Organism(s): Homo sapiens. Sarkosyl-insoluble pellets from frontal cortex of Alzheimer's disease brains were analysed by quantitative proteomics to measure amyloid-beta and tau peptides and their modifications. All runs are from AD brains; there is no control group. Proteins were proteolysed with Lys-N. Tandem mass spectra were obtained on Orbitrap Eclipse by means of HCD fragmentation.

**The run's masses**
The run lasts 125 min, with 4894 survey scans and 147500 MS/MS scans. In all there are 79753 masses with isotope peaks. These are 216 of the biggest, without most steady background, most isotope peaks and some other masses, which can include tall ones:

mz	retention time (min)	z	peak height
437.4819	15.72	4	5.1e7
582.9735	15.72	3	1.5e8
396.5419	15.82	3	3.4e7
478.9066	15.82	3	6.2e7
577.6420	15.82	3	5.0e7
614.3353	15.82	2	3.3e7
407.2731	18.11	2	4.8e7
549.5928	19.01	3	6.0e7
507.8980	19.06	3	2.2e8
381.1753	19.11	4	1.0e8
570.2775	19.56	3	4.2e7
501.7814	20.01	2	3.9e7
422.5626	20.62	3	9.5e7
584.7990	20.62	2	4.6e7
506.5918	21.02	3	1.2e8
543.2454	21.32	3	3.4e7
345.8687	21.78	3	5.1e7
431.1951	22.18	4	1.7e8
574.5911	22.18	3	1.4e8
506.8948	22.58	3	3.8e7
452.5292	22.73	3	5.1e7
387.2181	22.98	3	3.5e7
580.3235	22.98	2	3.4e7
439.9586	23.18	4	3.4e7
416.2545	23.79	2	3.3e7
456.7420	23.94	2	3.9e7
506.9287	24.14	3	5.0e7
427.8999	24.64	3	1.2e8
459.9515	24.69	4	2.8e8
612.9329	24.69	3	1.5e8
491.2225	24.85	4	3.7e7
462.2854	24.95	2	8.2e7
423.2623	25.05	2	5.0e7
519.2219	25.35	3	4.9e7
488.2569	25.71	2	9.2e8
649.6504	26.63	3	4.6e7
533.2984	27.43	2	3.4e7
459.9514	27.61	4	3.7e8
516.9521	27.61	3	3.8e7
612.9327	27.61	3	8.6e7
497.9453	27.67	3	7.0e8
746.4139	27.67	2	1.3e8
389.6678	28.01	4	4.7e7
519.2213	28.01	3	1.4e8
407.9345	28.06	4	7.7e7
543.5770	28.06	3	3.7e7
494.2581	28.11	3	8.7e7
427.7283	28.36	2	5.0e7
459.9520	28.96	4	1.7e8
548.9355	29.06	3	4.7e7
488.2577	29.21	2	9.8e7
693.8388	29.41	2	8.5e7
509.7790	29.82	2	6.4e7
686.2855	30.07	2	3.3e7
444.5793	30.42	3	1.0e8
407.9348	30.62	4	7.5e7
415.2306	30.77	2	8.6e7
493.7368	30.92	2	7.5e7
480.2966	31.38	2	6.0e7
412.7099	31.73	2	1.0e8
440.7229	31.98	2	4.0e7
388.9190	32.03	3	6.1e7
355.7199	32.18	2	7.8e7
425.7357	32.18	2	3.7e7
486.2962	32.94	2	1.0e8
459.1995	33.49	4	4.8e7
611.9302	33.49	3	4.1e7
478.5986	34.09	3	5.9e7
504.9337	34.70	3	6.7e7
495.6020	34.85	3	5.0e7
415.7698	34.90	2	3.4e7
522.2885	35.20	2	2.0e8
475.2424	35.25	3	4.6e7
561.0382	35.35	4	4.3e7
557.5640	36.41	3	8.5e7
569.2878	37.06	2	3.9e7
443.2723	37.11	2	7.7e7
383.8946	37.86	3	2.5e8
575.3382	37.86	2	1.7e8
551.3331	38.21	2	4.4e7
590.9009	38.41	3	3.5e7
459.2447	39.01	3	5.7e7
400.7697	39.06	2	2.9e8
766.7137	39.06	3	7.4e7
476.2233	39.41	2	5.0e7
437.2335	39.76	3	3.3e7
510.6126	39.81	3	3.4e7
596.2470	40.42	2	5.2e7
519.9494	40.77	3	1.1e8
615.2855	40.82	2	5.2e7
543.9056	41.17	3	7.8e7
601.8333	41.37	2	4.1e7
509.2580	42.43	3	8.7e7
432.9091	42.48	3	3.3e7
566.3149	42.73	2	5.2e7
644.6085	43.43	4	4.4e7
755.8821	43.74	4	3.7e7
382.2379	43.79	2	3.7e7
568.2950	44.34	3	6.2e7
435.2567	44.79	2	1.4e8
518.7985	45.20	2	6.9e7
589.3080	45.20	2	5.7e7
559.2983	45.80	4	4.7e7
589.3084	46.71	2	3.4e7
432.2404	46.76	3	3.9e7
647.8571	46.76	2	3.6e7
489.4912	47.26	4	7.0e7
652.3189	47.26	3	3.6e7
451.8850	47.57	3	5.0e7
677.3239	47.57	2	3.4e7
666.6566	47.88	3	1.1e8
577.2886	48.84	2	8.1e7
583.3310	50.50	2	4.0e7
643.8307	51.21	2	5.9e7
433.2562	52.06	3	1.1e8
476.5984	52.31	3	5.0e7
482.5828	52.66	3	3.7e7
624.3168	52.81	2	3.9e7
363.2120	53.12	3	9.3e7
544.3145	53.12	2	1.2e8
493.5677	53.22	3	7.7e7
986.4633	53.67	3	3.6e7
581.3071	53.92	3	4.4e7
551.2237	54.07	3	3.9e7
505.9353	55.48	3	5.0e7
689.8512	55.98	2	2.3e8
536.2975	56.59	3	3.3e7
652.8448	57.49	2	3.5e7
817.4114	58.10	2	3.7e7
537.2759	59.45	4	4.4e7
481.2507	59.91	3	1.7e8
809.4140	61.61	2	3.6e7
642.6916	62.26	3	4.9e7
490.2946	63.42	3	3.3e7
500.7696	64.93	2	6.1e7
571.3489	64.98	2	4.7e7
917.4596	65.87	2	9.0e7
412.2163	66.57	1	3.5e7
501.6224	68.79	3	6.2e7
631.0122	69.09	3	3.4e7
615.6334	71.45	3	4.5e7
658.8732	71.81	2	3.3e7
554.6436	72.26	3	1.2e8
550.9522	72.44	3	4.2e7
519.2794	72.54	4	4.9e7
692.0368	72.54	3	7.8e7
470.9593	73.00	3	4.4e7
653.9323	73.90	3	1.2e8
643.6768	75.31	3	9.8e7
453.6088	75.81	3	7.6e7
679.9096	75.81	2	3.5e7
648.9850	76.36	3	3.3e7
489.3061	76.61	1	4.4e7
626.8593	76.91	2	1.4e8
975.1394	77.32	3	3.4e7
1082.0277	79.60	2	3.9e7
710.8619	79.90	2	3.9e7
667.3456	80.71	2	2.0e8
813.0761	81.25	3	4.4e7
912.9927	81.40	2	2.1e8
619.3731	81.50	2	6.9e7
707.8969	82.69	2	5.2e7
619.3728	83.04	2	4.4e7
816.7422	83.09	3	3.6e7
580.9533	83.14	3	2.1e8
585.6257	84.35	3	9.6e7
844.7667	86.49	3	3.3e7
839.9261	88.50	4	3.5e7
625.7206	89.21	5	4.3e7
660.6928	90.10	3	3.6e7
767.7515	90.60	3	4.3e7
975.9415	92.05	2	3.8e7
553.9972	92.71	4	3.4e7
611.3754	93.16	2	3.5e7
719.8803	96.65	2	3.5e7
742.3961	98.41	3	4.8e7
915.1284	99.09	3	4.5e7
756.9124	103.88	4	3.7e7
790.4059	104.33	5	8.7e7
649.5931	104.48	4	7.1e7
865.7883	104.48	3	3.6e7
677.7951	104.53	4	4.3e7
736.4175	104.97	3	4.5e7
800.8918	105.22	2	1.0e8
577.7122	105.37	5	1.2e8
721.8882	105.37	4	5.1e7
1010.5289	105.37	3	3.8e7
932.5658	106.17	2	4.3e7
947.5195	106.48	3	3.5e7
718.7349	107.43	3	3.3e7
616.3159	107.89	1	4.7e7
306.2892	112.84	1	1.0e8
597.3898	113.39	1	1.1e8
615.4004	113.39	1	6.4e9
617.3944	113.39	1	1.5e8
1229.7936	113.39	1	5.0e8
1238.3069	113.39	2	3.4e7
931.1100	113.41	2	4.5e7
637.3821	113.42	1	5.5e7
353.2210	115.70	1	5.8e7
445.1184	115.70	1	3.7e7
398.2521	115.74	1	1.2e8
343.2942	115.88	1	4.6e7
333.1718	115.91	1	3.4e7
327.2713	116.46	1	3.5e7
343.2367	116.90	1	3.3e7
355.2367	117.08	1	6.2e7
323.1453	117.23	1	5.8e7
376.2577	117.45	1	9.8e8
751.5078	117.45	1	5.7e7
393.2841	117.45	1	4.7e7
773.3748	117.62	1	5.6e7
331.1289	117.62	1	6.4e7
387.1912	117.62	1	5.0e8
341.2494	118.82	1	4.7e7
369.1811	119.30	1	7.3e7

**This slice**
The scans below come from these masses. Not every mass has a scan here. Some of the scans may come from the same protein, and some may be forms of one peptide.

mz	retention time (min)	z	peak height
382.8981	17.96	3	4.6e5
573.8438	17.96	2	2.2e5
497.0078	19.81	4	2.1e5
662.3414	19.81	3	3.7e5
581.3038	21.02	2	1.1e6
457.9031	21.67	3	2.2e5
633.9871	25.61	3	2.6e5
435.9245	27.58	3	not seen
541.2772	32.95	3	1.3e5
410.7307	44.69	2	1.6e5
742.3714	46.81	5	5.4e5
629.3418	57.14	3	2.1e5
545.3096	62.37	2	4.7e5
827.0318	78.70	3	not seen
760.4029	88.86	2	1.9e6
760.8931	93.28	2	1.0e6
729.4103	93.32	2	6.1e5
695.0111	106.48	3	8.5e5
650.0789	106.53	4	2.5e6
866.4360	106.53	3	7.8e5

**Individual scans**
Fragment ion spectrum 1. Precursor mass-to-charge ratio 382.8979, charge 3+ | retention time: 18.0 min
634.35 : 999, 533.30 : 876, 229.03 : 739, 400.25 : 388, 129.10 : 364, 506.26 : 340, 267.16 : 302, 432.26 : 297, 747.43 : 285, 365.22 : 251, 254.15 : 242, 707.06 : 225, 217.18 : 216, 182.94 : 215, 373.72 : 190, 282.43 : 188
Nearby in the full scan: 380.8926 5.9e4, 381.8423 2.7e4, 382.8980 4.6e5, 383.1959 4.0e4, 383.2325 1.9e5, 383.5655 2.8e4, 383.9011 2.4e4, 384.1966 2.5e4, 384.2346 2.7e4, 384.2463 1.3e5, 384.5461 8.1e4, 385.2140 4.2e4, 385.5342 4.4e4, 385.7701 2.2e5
Marked peaks:
129.10 y1-H2O
267.16 y4(2+)
365.22 y6-H2O(2+)
400.25 b4
432.26 y3
533.30 y4
634.35 y5
747.43 y6
Candidate peptides:
1) KATVLTTERK	probable
Protein: Pre-mRNA-processing factor 19 (PRPF19, Q9UMS4)

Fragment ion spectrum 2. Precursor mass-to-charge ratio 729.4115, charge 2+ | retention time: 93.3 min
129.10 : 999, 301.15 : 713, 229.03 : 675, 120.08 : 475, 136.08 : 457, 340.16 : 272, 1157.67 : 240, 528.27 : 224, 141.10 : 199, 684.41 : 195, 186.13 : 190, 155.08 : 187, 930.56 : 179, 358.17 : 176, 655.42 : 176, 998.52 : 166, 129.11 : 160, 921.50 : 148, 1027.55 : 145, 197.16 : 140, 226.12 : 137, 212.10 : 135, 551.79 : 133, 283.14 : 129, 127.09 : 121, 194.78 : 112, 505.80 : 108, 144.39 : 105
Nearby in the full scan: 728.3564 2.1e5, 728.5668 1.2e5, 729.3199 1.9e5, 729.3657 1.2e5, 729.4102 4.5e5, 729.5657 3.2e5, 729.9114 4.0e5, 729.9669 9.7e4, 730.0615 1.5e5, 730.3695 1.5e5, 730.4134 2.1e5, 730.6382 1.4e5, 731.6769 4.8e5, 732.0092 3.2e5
Marked peaks:
120.08 immonium F
212.10 internal-GGP
226.12 internal-PGA
283.14 y4-H2O
301.15 y4
358.17 y5
528.27 y7
684.41 b6
930.56 b8
1157.67 b11
Candidate peptides:
1) M[Oxidation]KPLVVFVLGGPGAG	probable
Protein: UMP-CMP kinase (CMPK1, P30085)

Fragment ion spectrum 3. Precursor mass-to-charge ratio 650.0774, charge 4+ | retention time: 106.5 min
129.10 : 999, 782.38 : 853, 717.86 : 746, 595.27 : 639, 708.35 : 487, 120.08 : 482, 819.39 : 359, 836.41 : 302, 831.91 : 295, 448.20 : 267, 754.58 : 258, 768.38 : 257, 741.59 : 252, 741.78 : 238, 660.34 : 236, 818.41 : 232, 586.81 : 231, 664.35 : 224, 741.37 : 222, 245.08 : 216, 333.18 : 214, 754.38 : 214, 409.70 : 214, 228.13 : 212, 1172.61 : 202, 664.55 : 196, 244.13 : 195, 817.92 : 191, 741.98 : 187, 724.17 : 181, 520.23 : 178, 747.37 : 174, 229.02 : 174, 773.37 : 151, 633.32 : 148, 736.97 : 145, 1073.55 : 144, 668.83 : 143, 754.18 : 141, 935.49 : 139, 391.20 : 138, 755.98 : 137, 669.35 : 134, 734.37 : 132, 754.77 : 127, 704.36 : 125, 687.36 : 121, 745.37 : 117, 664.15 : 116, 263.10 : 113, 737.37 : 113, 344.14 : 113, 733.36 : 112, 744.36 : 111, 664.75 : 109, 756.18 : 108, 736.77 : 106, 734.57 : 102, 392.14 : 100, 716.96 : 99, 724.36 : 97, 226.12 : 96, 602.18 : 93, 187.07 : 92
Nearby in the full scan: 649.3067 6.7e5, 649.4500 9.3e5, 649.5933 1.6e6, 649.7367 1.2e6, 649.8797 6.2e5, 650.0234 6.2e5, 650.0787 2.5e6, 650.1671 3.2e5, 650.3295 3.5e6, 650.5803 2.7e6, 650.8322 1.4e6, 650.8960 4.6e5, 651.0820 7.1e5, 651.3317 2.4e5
Marked peaks:
120.08 immonium F
187.07 y2-H2O
228.13 internal-VQ
244.13 internal-DK
245.08 internal-DE
263.10 internal-FD
333.18 y3
344.14 internal-VDE
391.20 internal-FDK
392.14 internal-FDE
409.70 y7-H2O(2+)
448.20 y4
586.81 b11(2+)
595.27 y5
660.34 b12(2+)
708.35 y6
717.86 b13(2+)
754.38 y13-NH3(2+)
773.37 b14-H2O(2+)
782.38 b14(2+)
818.41 y7-H2O
819.39 y7-NH3
831.91 b15(2+)
836.41 y7
935.49 y8
1073.55 b10
1172.61 b11
Candidate peptides:
1) KIDASKSVDEVFDEVVQIFDKEG	confident
Protein: UMP-CMP kinase (CMPK1, P30085)

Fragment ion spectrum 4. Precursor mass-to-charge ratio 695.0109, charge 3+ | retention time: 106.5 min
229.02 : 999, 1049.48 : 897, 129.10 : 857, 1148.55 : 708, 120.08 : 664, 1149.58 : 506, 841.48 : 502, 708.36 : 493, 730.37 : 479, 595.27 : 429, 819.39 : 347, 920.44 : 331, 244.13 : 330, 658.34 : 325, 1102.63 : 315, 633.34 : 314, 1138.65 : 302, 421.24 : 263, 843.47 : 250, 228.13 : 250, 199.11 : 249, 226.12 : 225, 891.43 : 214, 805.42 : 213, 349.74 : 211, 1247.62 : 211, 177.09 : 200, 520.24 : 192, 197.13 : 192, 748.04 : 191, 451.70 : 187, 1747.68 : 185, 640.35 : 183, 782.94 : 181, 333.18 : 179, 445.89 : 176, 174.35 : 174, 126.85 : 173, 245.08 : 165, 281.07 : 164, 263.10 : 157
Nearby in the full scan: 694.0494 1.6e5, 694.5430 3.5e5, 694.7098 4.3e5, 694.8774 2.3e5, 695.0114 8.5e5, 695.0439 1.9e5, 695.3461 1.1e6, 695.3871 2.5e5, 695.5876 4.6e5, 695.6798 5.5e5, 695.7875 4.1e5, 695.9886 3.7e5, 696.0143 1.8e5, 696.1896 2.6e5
Against scan 3, this peptide measures about 514.27 Da lighter. Shared peaks include that scan's y3, y5 and y6. Shifted by that mass: that scan's b11 to 658.34 (b6 here).
Marked peaks:
120.08 immonium F
199.11 b2-NH3
333.18 y3
520.24 internal-FDKE
595.27 y5
658.34 b6
708.36 y6
805.42 b7
819.39 y7-NH3
920.44 b8
1049.48 b9
1148.55 b10
1247.62 b11
Candidate peptides:
1) KSVDEVFDEVVQIFDKEG	confident
Protein: UMP-CMP kinase (CMPK1, P30085)

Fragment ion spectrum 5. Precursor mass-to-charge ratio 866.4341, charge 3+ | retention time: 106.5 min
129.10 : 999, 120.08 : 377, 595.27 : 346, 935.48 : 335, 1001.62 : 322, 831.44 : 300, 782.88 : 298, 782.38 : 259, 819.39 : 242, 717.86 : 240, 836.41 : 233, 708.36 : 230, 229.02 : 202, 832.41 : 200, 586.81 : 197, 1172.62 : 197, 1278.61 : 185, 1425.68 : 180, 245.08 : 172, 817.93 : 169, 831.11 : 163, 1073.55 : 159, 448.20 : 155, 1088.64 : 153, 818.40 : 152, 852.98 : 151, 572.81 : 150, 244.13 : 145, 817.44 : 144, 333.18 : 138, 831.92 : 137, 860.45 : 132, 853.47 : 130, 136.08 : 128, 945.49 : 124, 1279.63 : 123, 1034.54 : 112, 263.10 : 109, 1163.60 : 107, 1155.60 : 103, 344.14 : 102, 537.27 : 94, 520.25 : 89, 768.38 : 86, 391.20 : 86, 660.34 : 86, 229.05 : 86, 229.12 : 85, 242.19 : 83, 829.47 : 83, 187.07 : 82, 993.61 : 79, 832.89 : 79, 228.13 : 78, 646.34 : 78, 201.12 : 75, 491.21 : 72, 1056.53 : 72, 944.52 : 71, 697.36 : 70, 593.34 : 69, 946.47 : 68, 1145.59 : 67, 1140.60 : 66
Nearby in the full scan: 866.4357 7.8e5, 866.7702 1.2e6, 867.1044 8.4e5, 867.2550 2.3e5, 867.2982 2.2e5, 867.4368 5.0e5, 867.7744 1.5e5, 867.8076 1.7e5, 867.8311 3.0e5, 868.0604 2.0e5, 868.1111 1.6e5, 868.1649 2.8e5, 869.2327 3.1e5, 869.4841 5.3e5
The same neutral mass as scan 3, in a different charge state and at about the same time. Shared peaks include that scan's b14(2+), b15(2+), y3, y4, y5, y6, y7 and y8.
Marked peaks:
120.08 immonium F
187.07 y2-H2O
201.12 internal-ID-CO
228.13 internal-VQ
229.12 internal-ID
242.19 b2
244.13 internal-DK
245.08 internal-DE
263.10 internal-FD
333.18 y3
344.14 internal-VDE
391.20 internal-FDK
448.20 y4
491.21 internal-DEVF
537.27 b10(2+)
586.81 b11(2+)
595.27 y5
660.34 b12(2+)
708.36 y6
717.86 b13(2+)
782.38 b14(2+)
818.40 y7-H2O
819.39 y7-NH3
829.47 b8
831.92 b15(2+)
836.41 y7
860.45 precursor-H2O(3+)
935.48 y8
944.52 b9
945.49 b17(2+)
1034.54 y9
1056.53 b10-NH3
1073.55 b10
1145.59 y10-H2O
1155.60 b11-NH3
1163.60 y10
1172.62 b11
1278.61 y11
1425.68 y12
Candidate peptides:
1) KIDASKSVDEVFDEVVQIFDKEG	confident
Protein: UMP-CMP kinase (CMPK1, P30085)

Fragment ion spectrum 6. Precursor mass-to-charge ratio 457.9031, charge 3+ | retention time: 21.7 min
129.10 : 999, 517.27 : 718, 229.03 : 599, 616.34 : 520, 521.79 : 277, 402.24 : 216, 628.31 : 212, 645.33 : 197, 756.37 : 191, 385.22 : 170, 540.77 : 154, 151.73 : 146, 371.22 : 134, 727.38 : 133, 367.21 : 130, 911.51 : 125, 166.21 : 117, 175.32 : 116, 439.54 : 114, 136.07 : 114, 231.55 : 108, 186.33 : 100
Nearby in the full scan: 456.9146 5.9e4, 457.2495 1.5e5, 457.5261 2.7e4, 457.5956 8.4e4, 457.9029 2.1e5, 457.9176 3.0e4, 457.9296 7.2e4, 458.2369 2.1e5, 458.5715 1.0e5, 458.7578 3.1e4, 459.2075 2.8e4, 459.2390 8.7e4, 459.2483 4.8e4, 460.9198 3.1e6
Marked peaks:
367.21 b3-H2O
385.22 b3
402.24 y3
517.27 y4
616.34 y5
628.31 b5
727.38 y6-NH3
756.37 b6
Candidate peptides:
1) KQQQDQVDRNI	confident
Protein: Non-POU domain-containing octamer-binding protein (NONO, Q15233)

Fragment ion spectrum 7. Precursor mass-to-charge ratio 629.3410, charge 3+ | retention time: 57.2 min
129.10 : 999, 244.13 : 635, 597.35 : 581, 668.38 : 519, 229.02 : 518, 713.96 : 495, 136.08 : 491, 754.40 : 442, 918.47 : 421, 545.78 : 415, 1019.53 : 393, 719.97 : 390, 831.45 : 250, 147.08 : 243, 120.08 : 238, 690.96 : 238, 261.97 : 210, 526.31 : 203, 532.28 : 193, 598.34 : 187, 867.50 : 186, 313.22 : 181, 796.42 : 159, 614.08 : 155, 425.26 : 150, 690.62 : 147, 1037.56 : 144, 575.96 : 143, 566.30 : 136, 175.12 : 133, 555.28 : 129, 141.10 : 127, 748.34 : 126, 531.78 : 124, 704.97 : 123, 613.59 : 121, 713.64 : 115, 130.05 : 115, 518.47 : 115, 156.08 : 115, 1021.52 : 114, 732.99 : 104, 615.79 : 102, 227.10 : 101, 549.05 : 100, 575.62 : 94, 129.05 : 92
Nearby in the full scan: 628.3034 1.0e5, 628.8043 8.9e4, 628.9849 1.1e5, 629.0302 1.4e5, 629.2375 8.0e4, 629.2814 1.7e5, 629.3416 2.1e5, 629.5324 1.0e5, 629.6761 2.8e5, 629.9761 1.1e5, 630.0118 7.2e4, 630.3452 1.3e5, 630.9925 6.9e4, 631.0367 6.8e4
Marked peaks:
136.08 immonium Y
175.12 y1
244.13 internal-AAT
313.22 b3
425.26 y3
526.31 y4
597.35 y5
668.38 y6
754.40 b7
831.45 y7
867.50 b8
918.47 y8
1019.53 y9
1037.56 b10-H2O
Candidate peptides:
1) KALPDTQITSYAATLHR	confident
Protein: Hyccin 2 (HYCC2, Q8IXS8)

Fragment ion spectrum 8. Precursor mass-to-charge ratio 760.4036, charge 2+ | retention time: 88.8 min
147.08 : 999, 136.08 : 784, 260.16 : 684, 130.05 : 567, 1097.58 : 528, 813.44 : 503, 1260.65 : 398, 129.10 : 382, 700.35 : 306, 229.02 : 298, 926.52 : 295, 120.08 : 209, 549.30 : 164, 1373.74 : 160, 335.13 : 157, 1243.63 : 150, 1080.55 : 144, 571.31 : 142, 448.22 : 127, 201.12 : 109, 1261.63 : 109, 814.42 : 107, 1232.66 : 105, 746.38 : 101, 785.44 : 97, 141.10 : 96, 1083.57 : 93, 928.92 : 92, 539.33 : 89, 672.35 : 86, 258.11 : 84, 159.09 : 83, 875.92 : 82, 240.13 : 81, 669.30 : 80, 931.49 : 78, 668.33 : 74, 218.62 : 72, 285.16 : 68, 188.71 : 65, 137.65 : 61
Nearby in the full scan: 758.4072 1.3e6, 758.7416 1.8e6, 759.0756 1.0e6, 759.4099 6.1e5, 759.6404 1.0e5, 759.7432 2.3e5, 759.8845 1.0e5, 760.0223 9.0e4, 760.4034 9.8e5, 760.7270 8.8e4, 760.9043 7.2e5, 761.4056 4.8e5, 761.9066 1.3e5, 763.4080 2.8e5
Marked peaks:
130.05 y1-NH3
136.08 immonium Y
147.08 y1
240.13 b2-H2O
260.16 y2
285.16 internal-ING
335.13 internal-NGY
448.22 internal-INGY
549.30 b10(2+)
571.31 b5
700.35 b6
785.44 a7
813.44 b7
926.52 b8
931.49 y8-H2O
1080.55 b10-NH3
1097.58 b10
1232.66 a11
1243.63 b11-NH3
1260.65 b11
1373.74 b12
Candidate peptides:
1) KEEALELINGYIQ	confident
Protein: Peptidyl-prolyl cis-trans isomerase NIMA-interacting 1 (PIN1, Q13526)

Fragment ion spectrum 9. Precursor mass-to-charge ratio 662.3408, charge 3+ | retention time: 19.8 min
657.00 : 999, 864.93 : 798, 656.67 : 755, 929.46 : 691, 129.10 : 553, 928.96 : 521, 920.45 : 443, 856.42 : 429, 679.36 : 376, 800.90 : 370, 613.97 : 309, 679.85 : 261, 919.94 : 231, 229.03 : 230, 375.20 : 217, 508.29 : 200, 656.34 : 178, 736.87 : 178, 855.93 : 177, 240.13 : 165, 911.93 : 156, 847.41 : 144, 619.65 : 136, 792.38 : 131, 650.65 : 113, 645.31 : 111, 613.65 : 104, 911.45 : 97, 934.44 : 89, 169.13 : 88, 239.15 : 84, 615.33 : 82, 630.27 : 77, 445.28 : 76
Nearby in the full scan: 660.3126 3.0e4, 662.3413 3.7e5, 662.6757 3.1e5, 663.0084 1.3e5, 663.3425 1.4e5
Marked peaks:
239.15 b2-H2O
240.13 b2-NH3
375.20 y3
508.29 y8(2+)
615.33 y10(2+)
656.34 precursor-H2O(3+)
656.67 precursor-NH3(3+)
657.00 precursor-NH3(3+) iso1
679.36 y11(2+)
736.87 y12(2+)
792.38 y13-NH3(2+)
800.90 y13(2+)
855.93 y14-H2O(2+)
856.42 y14-NH3(2+)
864.93 y14(2+)
920.45 y15-NH3(2+)
928.96 y15(2+)
929.46 y15(2+) iso1
Candidate peptides:
1) KQQQDQVDRNIKEARE	confident
Protein: Non-POU domain-containing octamer-binding protein (NONO, Q15233)

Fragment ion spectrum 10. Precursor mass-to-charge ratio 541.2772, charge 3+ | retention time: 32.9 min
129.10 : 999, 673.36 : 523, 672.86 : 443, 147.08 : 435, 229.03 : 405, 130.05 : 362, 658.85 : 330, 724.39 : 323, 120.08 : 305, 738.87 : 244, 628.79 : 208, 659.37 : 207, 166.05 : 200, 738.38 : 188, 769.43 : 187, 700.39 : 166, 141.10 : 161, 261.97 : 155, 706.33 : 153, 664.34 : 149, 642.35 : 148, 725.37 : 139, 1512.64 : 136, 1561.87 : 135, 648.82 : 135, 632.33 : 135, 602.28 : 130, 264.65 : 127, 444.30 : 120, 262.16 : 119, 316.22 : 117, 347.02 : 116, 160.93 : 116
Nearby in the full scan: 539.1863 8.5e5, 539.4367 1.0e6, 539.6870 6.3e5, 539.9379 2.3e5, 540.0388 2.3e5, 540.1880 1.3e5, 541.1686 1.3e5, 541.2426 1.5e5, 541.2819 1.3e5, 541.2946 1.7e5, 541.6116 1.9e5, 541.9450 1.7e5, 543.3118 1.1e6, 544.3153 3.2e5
Marked peaks:
120.08 immonium F
130.05 y1-NH3
147.08 y1
264.65 b5(2+)
602.28 y5-NH3
664.34 b13-NH3(2+)
672.86 b13(2+)
673.36 b13(2+) iso1
706.33 y6
738.38 b14(2+)
769.43 b8
Candidate peptides:
1) KARGDLGAFSRGQMQ	probable
Protein: Peptidyl-prolyl cis-trans isomerase NIMA-interacting 1 (PIN1, Q13526)

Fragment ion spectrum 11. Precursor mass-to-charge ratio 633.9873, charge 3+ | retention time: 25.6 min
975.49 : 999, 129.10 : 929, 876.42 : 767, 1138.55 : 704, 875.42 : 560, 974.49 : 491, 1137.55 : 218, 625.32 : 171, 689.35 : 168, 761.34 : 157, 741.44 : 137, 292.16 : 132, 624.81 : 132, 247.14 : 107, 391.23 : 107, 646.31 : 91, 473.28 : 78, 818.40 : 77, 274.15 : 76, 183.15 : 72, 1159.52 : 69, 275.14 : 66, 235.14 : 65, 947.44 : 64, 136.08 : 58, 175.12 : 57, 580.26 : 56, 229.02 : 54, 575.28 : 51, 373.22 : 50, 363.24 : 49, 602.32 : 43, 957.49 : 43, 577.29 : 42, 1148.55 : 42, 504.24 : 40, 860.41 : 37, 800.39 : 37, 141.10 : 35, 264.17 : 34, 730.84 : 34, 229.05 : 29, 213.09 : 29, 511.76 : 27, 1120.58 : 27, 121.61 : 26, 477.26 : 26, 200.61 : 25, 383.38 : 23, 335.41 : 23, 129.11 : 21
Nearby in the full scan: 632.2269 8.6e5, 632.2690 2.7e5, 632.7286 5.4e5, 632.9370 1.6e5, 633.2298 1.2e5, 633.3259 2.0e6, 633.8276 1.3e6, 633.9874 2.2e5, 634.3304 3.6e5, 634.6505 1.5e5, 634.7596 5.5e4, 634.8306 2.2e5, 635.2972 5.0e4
Marked peaks:
129.11 immonium R
477.26 b9(2+)
504.24 y4
511.76 b10-H2O(2+)
575.28 y5
580.26 y11(2+)
646.31 y6
741.44 b7
761.34 y7
860.41 y8
947.44 y9
1159.52 y11
Candidate peptides:
1) KRAVASQPDSVDAAERAE	probable
Protein: 4'-phosphopantetheine phosphatase (PANK4, Q9NVE7)
Looks chimeric with: KYVGESEANIR (2+, m/z 633.33): y1 175.12, b2 292.16, b3 391.23, y4 473.28, b5 577.29, y5 602.32, y6 689.35, y7 818.40, y8 875.42, y9 974.49, y10 1137.55

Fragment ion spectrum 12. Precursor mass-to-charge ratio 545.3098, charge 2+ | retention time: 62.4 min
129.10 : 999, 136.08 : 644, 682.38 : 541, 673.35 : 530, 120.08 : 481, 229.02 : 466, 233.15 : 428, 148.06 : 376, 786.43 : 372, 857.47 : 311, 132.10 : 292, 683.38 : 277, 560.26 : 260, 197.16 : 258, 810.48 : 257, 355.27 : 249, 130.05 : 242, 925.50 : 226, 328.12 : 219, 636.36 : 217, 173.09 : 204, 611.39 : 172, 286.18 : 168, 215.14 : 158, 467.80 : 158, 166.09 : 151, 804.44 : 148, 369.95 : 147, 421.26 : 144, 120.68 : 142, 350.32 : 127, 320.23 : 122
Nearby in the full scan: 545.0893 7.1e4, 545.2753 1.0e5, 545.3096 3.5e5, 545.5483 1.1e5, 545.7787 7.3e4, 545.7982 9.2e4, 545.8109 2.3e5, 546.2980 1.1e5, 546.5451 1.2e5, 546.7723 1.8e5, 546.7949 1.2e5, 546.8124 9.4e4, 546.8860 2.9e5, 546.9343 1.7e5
Marked peaks:
132.10 y1
215.14 y2-H2O
233.15 y2
286.18 y3-H2O
560.26 b5
673.35 b6
786.43 b7
857.47 b8
Candidate peptides:
1) KSSEQILATL	confident
Protein: Pre-mRNA-processing factor 19 (PRPF19, Q9UMS4)

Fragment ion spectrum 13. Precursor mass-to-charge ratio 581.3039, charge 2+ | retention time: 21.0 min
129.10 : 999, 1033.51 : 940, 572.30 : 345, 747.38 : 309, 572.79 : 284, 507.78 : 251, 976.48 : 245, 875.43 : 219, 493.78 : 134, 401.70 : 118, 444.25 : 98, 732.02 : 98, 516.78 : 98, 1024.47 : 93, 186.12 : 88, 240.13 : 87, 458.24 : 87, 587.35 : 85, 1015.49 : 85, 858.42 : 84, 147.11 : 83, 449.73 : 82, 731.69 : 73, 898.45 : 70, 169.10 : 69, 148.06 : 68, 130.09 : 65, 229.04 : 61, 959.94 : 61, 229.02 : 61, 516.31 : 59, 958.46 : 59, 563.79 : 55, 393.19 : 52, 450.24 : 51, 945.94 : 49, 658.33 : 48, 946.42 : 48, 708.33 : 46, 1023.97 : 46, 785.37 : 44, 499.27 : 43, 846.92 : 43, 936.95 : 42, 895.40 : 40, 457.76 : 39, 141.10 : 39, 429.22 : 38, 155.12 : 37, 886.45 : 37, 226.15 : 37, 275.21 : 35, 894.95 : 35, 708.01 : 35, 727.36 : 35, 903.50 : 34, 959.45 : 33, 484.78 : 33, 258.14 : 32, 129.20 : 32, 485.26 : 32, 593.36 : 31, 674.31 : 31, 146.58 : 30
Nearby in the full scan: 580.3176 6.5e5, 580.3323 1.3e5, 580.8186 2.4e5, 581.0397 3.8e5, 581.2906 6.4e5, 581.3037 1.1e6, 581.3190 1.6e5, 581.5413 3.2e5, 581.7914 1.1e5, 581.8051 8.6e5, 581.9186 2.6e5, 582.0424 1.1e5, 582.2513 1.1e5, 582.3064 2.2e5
Marked peaks:
148.06 y1
169.10 b2-NH3
186.12 b2
393.19 b7-NH3(2+)
401.70 b7(2+)
429.22 y7-H2O(2+)
449.73 b8-NH3(2+)
458.24 b8(2+)
507.78 b9(2+)
516.31 y4
572.30 precursor-H2O(2+)
572.79 precursor-NH3(2+)
587.35 y5
747.38 y6
785.37 b7-NH3
875.43 y7
898.45 b8-NH3
958.46 y8-H2O
959.45 y8-NH3
976.48 y8
1015.49 y9-H2O
1033.51 y9
Candidate peptides:
1) KGTQC[Carbamidomethyl]ARIVE	confident
Protein: UMP-CMP kinase (CMPK1, P30085)

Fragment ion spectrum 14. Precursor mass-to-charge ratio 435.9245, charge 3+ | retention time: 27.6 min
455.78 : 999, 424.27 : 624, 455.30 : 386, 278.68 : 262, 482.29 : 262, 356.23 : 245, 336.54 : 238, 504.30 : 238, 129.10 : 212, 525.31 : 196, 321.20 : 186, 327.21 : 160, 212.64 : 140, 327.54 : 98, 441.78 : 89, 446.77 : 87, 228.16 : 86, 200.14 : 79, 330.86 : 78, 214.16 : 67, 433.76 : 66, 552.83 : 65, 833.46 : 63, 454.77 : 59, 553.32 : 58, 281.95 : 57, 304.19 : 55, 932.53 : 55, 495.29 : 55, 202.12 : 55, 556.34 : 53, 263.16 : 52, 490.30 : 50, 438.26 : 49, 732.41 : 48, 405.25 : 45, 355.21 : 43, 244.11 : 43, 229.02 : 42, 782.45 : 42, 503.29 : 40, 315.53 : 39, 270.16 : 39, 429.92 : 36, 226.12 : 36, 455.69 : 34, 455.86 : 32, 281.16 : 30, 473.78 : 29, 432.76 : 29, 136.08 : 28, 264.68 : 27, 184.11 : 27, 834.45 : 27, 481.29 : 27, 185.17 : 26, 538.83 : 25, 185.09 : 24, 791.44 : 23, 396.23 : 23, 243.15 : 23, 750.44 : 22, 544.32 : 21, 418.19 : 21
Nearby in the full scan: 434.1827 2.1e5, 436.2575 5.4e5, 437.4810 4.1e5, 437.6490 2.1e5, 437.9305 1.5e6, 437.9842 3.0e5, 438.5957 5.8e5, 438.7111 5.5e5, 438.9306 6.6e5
Marked peaks: nothing assigned
Candidate peptides: no reliable match

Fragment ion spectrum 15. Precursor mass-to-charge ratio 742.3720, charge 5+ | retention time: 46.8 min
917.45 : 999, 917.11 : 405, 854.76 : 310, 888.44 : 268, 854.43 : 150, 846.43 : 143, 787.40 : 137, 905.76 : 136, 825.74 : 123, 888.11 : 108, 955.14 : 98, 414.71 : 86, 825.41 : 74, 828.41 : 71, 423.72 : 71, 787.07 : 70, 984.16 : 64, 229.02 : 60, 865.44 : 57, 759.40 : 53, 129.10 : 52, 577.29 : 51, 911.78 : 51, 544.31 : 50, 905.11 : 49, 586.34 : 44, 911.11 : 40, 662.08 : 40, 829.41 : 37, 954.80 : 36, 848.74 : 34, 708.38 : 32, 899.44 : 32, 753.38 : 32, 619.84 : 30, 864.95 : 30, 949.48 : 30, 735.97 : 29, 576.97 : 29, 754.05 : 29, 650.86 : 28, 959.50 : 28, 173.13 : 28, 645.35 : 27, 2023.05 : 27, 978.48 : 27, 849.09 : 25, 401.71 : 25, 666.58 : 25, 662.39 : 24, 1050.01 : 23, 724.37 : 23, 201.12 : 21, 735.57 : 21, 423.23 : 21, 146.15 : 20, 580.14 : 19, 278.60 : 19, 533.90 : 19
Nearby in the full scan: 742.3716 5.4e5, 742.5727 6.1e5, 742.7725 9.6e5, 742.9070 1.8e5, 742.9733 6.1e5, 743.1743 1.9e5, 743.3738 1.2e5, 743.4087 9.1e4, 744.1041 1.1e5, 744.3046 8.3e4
Marked peaks:
414.71 b8-H2O(2+)
423.72 b8(2+)
544.31 b5
576.97 y15(3+)
577.29 y15(3+) iso1
586.34 y10(2+)
645.35 b6
650.86 y11(2+)
708.38 y12(2+)
724.37 y19(3+)
753.38 y20(3+)
759.40 b7
787.07 y21(3+)
787.40 y21(3+) iso1
825.41 y22(3+)
825.74 y22(3+) iso1
828.41 b8-H2O
829.41 b8-NH3
846.43 b8
854.43 y23(3+)
854.76 y23(3+) iso1
864.95 y15(2+)
888.11 y24(3+)
888.44 y24(3+) iso1
917.11 y25(3+)
917.45 y25(3+) iso1
954.80 y26(3+)
955.14 y26(3+) iso1
959.50 b9
Candidate peptides:
1) KSQSLTNSLSTSDTSQRGTPSEDEAKAETIRNLR	probable
Protein: Synapsin-3 (SYN3, O14994)

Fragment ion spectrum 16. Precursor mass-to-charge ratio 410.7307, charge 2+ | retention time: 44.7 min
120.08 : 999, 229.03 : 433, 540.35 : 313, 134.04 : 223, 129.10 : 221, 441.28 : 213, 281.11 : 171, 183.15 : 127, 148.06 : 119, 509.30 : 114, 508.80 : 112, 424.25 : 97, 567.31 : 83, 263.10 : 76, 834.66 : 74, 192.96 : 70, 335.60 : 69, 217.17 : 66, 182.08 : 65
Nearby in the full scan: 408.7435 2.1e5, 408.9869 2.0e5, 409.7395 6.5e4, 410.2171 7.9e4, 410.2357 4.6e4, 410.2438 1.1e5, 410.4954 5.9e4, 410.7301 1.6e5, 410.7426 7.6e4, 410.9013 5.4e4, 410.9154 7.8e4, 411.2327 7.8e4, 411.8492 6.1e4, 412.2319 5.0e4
Marked peaks:
120.08 immonium F
134.04 y1
263.10 y2-H2O
281.11 y2
424.25 b4-NH3
441.28 b4
540.35 b5
Candidate peptides:
1) KNVVVFD	likely
Protein: Pre-mRNA-processing factor 19 (PRPF19, Q9UMS4), if the peptide is right

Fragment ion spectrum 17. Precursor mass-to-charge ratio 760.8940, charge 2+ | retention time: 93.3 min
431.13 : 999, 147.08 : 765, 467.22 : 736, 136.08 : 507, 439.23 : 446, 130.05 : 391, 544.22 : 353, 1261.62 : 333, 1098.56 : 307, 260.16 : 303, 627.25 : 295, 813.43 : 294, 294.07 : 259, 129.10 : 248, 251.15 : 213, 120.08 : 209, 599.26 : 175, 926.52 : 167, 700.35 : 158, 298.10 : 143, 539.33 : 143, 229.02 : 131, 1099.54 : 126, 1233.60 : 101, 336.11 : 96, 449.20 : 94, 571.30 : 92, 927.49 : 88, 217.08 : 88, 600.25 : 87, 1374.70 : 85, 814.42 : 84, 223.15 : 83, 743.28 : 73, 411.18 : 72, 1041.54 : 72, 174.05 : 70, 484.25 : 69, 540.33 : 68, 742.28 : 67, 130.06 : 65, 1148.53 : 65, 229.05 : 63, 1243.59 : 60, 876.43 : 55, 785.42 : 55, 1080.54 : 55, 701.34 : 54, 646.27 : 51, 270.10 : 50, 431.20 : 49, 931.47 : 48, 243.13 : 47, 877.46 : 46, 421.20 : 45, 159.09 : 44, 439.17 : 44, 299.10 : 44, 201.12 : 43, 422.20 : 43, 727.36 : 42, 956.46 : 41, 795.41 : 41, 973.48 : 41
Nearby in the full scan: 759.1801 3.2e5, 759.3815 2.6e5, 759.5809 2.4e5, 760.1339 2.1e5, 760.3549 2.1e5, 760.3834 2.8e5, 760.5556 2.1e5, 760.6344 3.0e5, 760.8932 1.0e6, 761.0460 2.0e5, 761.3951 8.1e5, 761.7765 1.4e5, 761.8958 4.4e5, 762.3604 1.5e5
Against scan 8, this peptide measures about 0.98 Da heavier. Recurring here: that scan's b5, b6, b7, b8, y1 and y2. Shifted by that mass: scan 8's b10 to 1098.56, b11 to 1261.62, b12 to 1374.70.
Marked peaks:
130.05 y1-NH3
136.08 immonium Y
147.08 y1
243.13 y2-NH3
260.16 y2
449.20 internal-IN[Deamidated]GY
571.30 b5
700.35 b6
795.41 b7-H2O
813.43 b7
926.52 b8
1041.54 b9
1080.54 b10-H2O
1098.56 b10
1261.62 b11
1374.70 b12
Candidate peptides:
1) KEEALELIN[Deamidated]GYIQ	confident
Protein: Peptidyl-prolyl cis-trans isomerase NIMA-interacting 1 (PIN1, Q13526)

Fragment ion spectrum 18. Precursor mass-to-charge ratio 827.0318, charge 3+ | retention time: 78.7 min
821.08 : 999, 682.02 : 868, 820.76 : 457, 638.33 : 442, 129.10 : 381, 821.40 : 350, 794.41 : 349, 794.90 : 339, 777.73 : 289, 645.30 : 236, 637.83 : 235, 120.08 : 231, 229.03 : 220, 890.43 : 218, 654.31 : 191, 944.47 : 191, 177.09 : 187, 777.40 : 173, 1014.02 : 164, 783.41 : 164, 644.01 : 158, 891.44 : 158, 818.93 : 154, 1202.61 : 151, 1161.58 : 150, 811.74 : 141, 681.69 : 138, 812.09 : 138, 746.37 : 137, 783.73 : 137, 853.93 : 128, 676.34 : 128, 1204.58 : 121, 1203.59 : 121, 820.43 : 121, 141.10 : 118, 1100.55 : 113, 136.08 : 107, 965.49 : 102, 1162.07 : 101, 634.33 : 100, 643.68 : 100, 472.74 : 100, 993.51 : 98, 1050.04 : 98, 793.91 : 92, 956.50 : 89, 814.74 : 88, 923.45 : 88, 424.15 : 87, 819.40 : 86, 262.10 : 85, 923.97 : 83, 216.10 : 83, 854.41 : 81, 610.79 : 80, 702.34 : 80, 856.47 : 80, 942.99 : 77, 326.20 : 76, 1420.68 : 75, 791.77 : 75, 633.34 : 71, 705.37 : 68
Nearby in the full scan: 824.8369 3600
Marked peaks:
120.08 immonium F
177.09 y2
424.15 y4
472.74 b8(2+)
610.79 b10(2+)
645.30 b11-H2O(2+)
654.31 b11(2+)
702.34 b12-NH3(2+)
746.37 b13(2+)
944.47 b8
Candidate peptides:
1) KIKSGEED[Carbamidomethyl]FESLASQFSDC[Carbamidomethyl]SSA	unlikely
2) KIK[Carbamidomethyl]SGEEDFESLASQFSDC[Carbamidomethyl]SSA	unlikely
3) KIKSGEE[Carbamidomethyl]DFESLASQFSDC[Carbamidomethyl]SSA	unlikely
4) KIKSGE[Carbamidomethyl]EDFESLASQFSDC[Carbamidomethyl]SSA	unlikely
Localization is not certain.
Protein: Peptidyl-prolyl cis-trans isomerase NIMA-interacting 1 (PIN1, Q13526), if the peptide is right

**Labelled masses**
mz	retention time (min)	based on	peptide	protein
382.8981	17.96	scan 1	KATVLTTERK	PRPF19
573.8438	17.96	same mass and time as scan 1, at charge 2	KATVLTTERK	PRPF19
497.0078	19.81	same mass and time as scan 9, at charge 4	KQQQDQVDRNIKEARE	NONO
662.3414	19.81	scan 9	KQQQDQVDRNIKEARE	NONO
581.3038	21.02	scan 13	KGTQC[Carbamidomethyl]ARIVE	CMPK1
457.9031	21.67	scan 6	KQQQDQVDRNI	NONO
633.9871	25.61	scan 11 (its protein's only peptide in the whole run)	KRAVASQPDSVDAAERAE	PANK4 (rests on one peptide)
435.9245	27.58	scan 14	unknown	-
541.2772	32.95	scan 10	KARGDLGAFSRGQMQ	PIN1
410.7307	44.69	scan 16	KNVVVFD (uncertain)	PRPF19, if the peptide is right
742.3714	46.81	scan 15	KSQSLTNSLSTSDTSQRGTPSEDEAKAETIRNLR	SYN3
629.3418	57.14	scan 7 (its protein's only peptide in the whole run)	KALPDTQITSYAATLHR	HYCC2 (rests on one peptide)
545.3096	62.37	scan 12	KSSEQILATL	PRPF19
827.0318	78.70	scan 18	KIKSGEED[Carbamidomethyl]FESLASQFSDC[Carbamidomethyl]SSA (only a guess)	PIN1, if the peptide is right
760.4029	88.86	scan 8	KEEALELINGYIQ	PIN1
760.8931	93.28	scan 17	KEEALELIN[Deamidated]GYIQ	PIN1
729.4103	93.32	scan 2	M[Oxidation]KPLVVFVLGGPGAG	CMPK1
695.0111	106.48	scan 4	KSVDEVFDEVVQIFDKEG	CMPK1
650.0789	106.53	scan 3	KIDASKSVDEVFDEVVQIFDKEG	CMPK1
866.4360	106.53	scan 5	KIDASKSVDEVFDEVVQIFDKEG	CMPK1

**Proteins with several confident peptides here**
- Scans 1 and 12: 2 peptides of Pre-mRNA-processing factor 19 (PRPF19, Q9UMS4). These scans cover residues 179-188 and 251-260 of its 504 residues. Scan 16 may belong here too.
- Scans 2, 3, 4, 5 and 13: 4 peptides of UMP-CMP kinase (CMPK1, P30085). These scans cover residues 1-25 and 174-196 of its 196 residues.
- Scans 6 and 9: 2 peptides of Non-POU domain-containing octamer-binding protein (NONO, Q15233). These scans cover residues 279-294 of its 471 residues.
- Scans 8, 10 and 17: 2 peptides of Peptidyl-prolyl cis-trans isomerase NIMA-interacting 1 (PIN1, Q13526). These scans cover residues 82-94 and 117-131 of its 163 residues. Scan 18 may belong here too.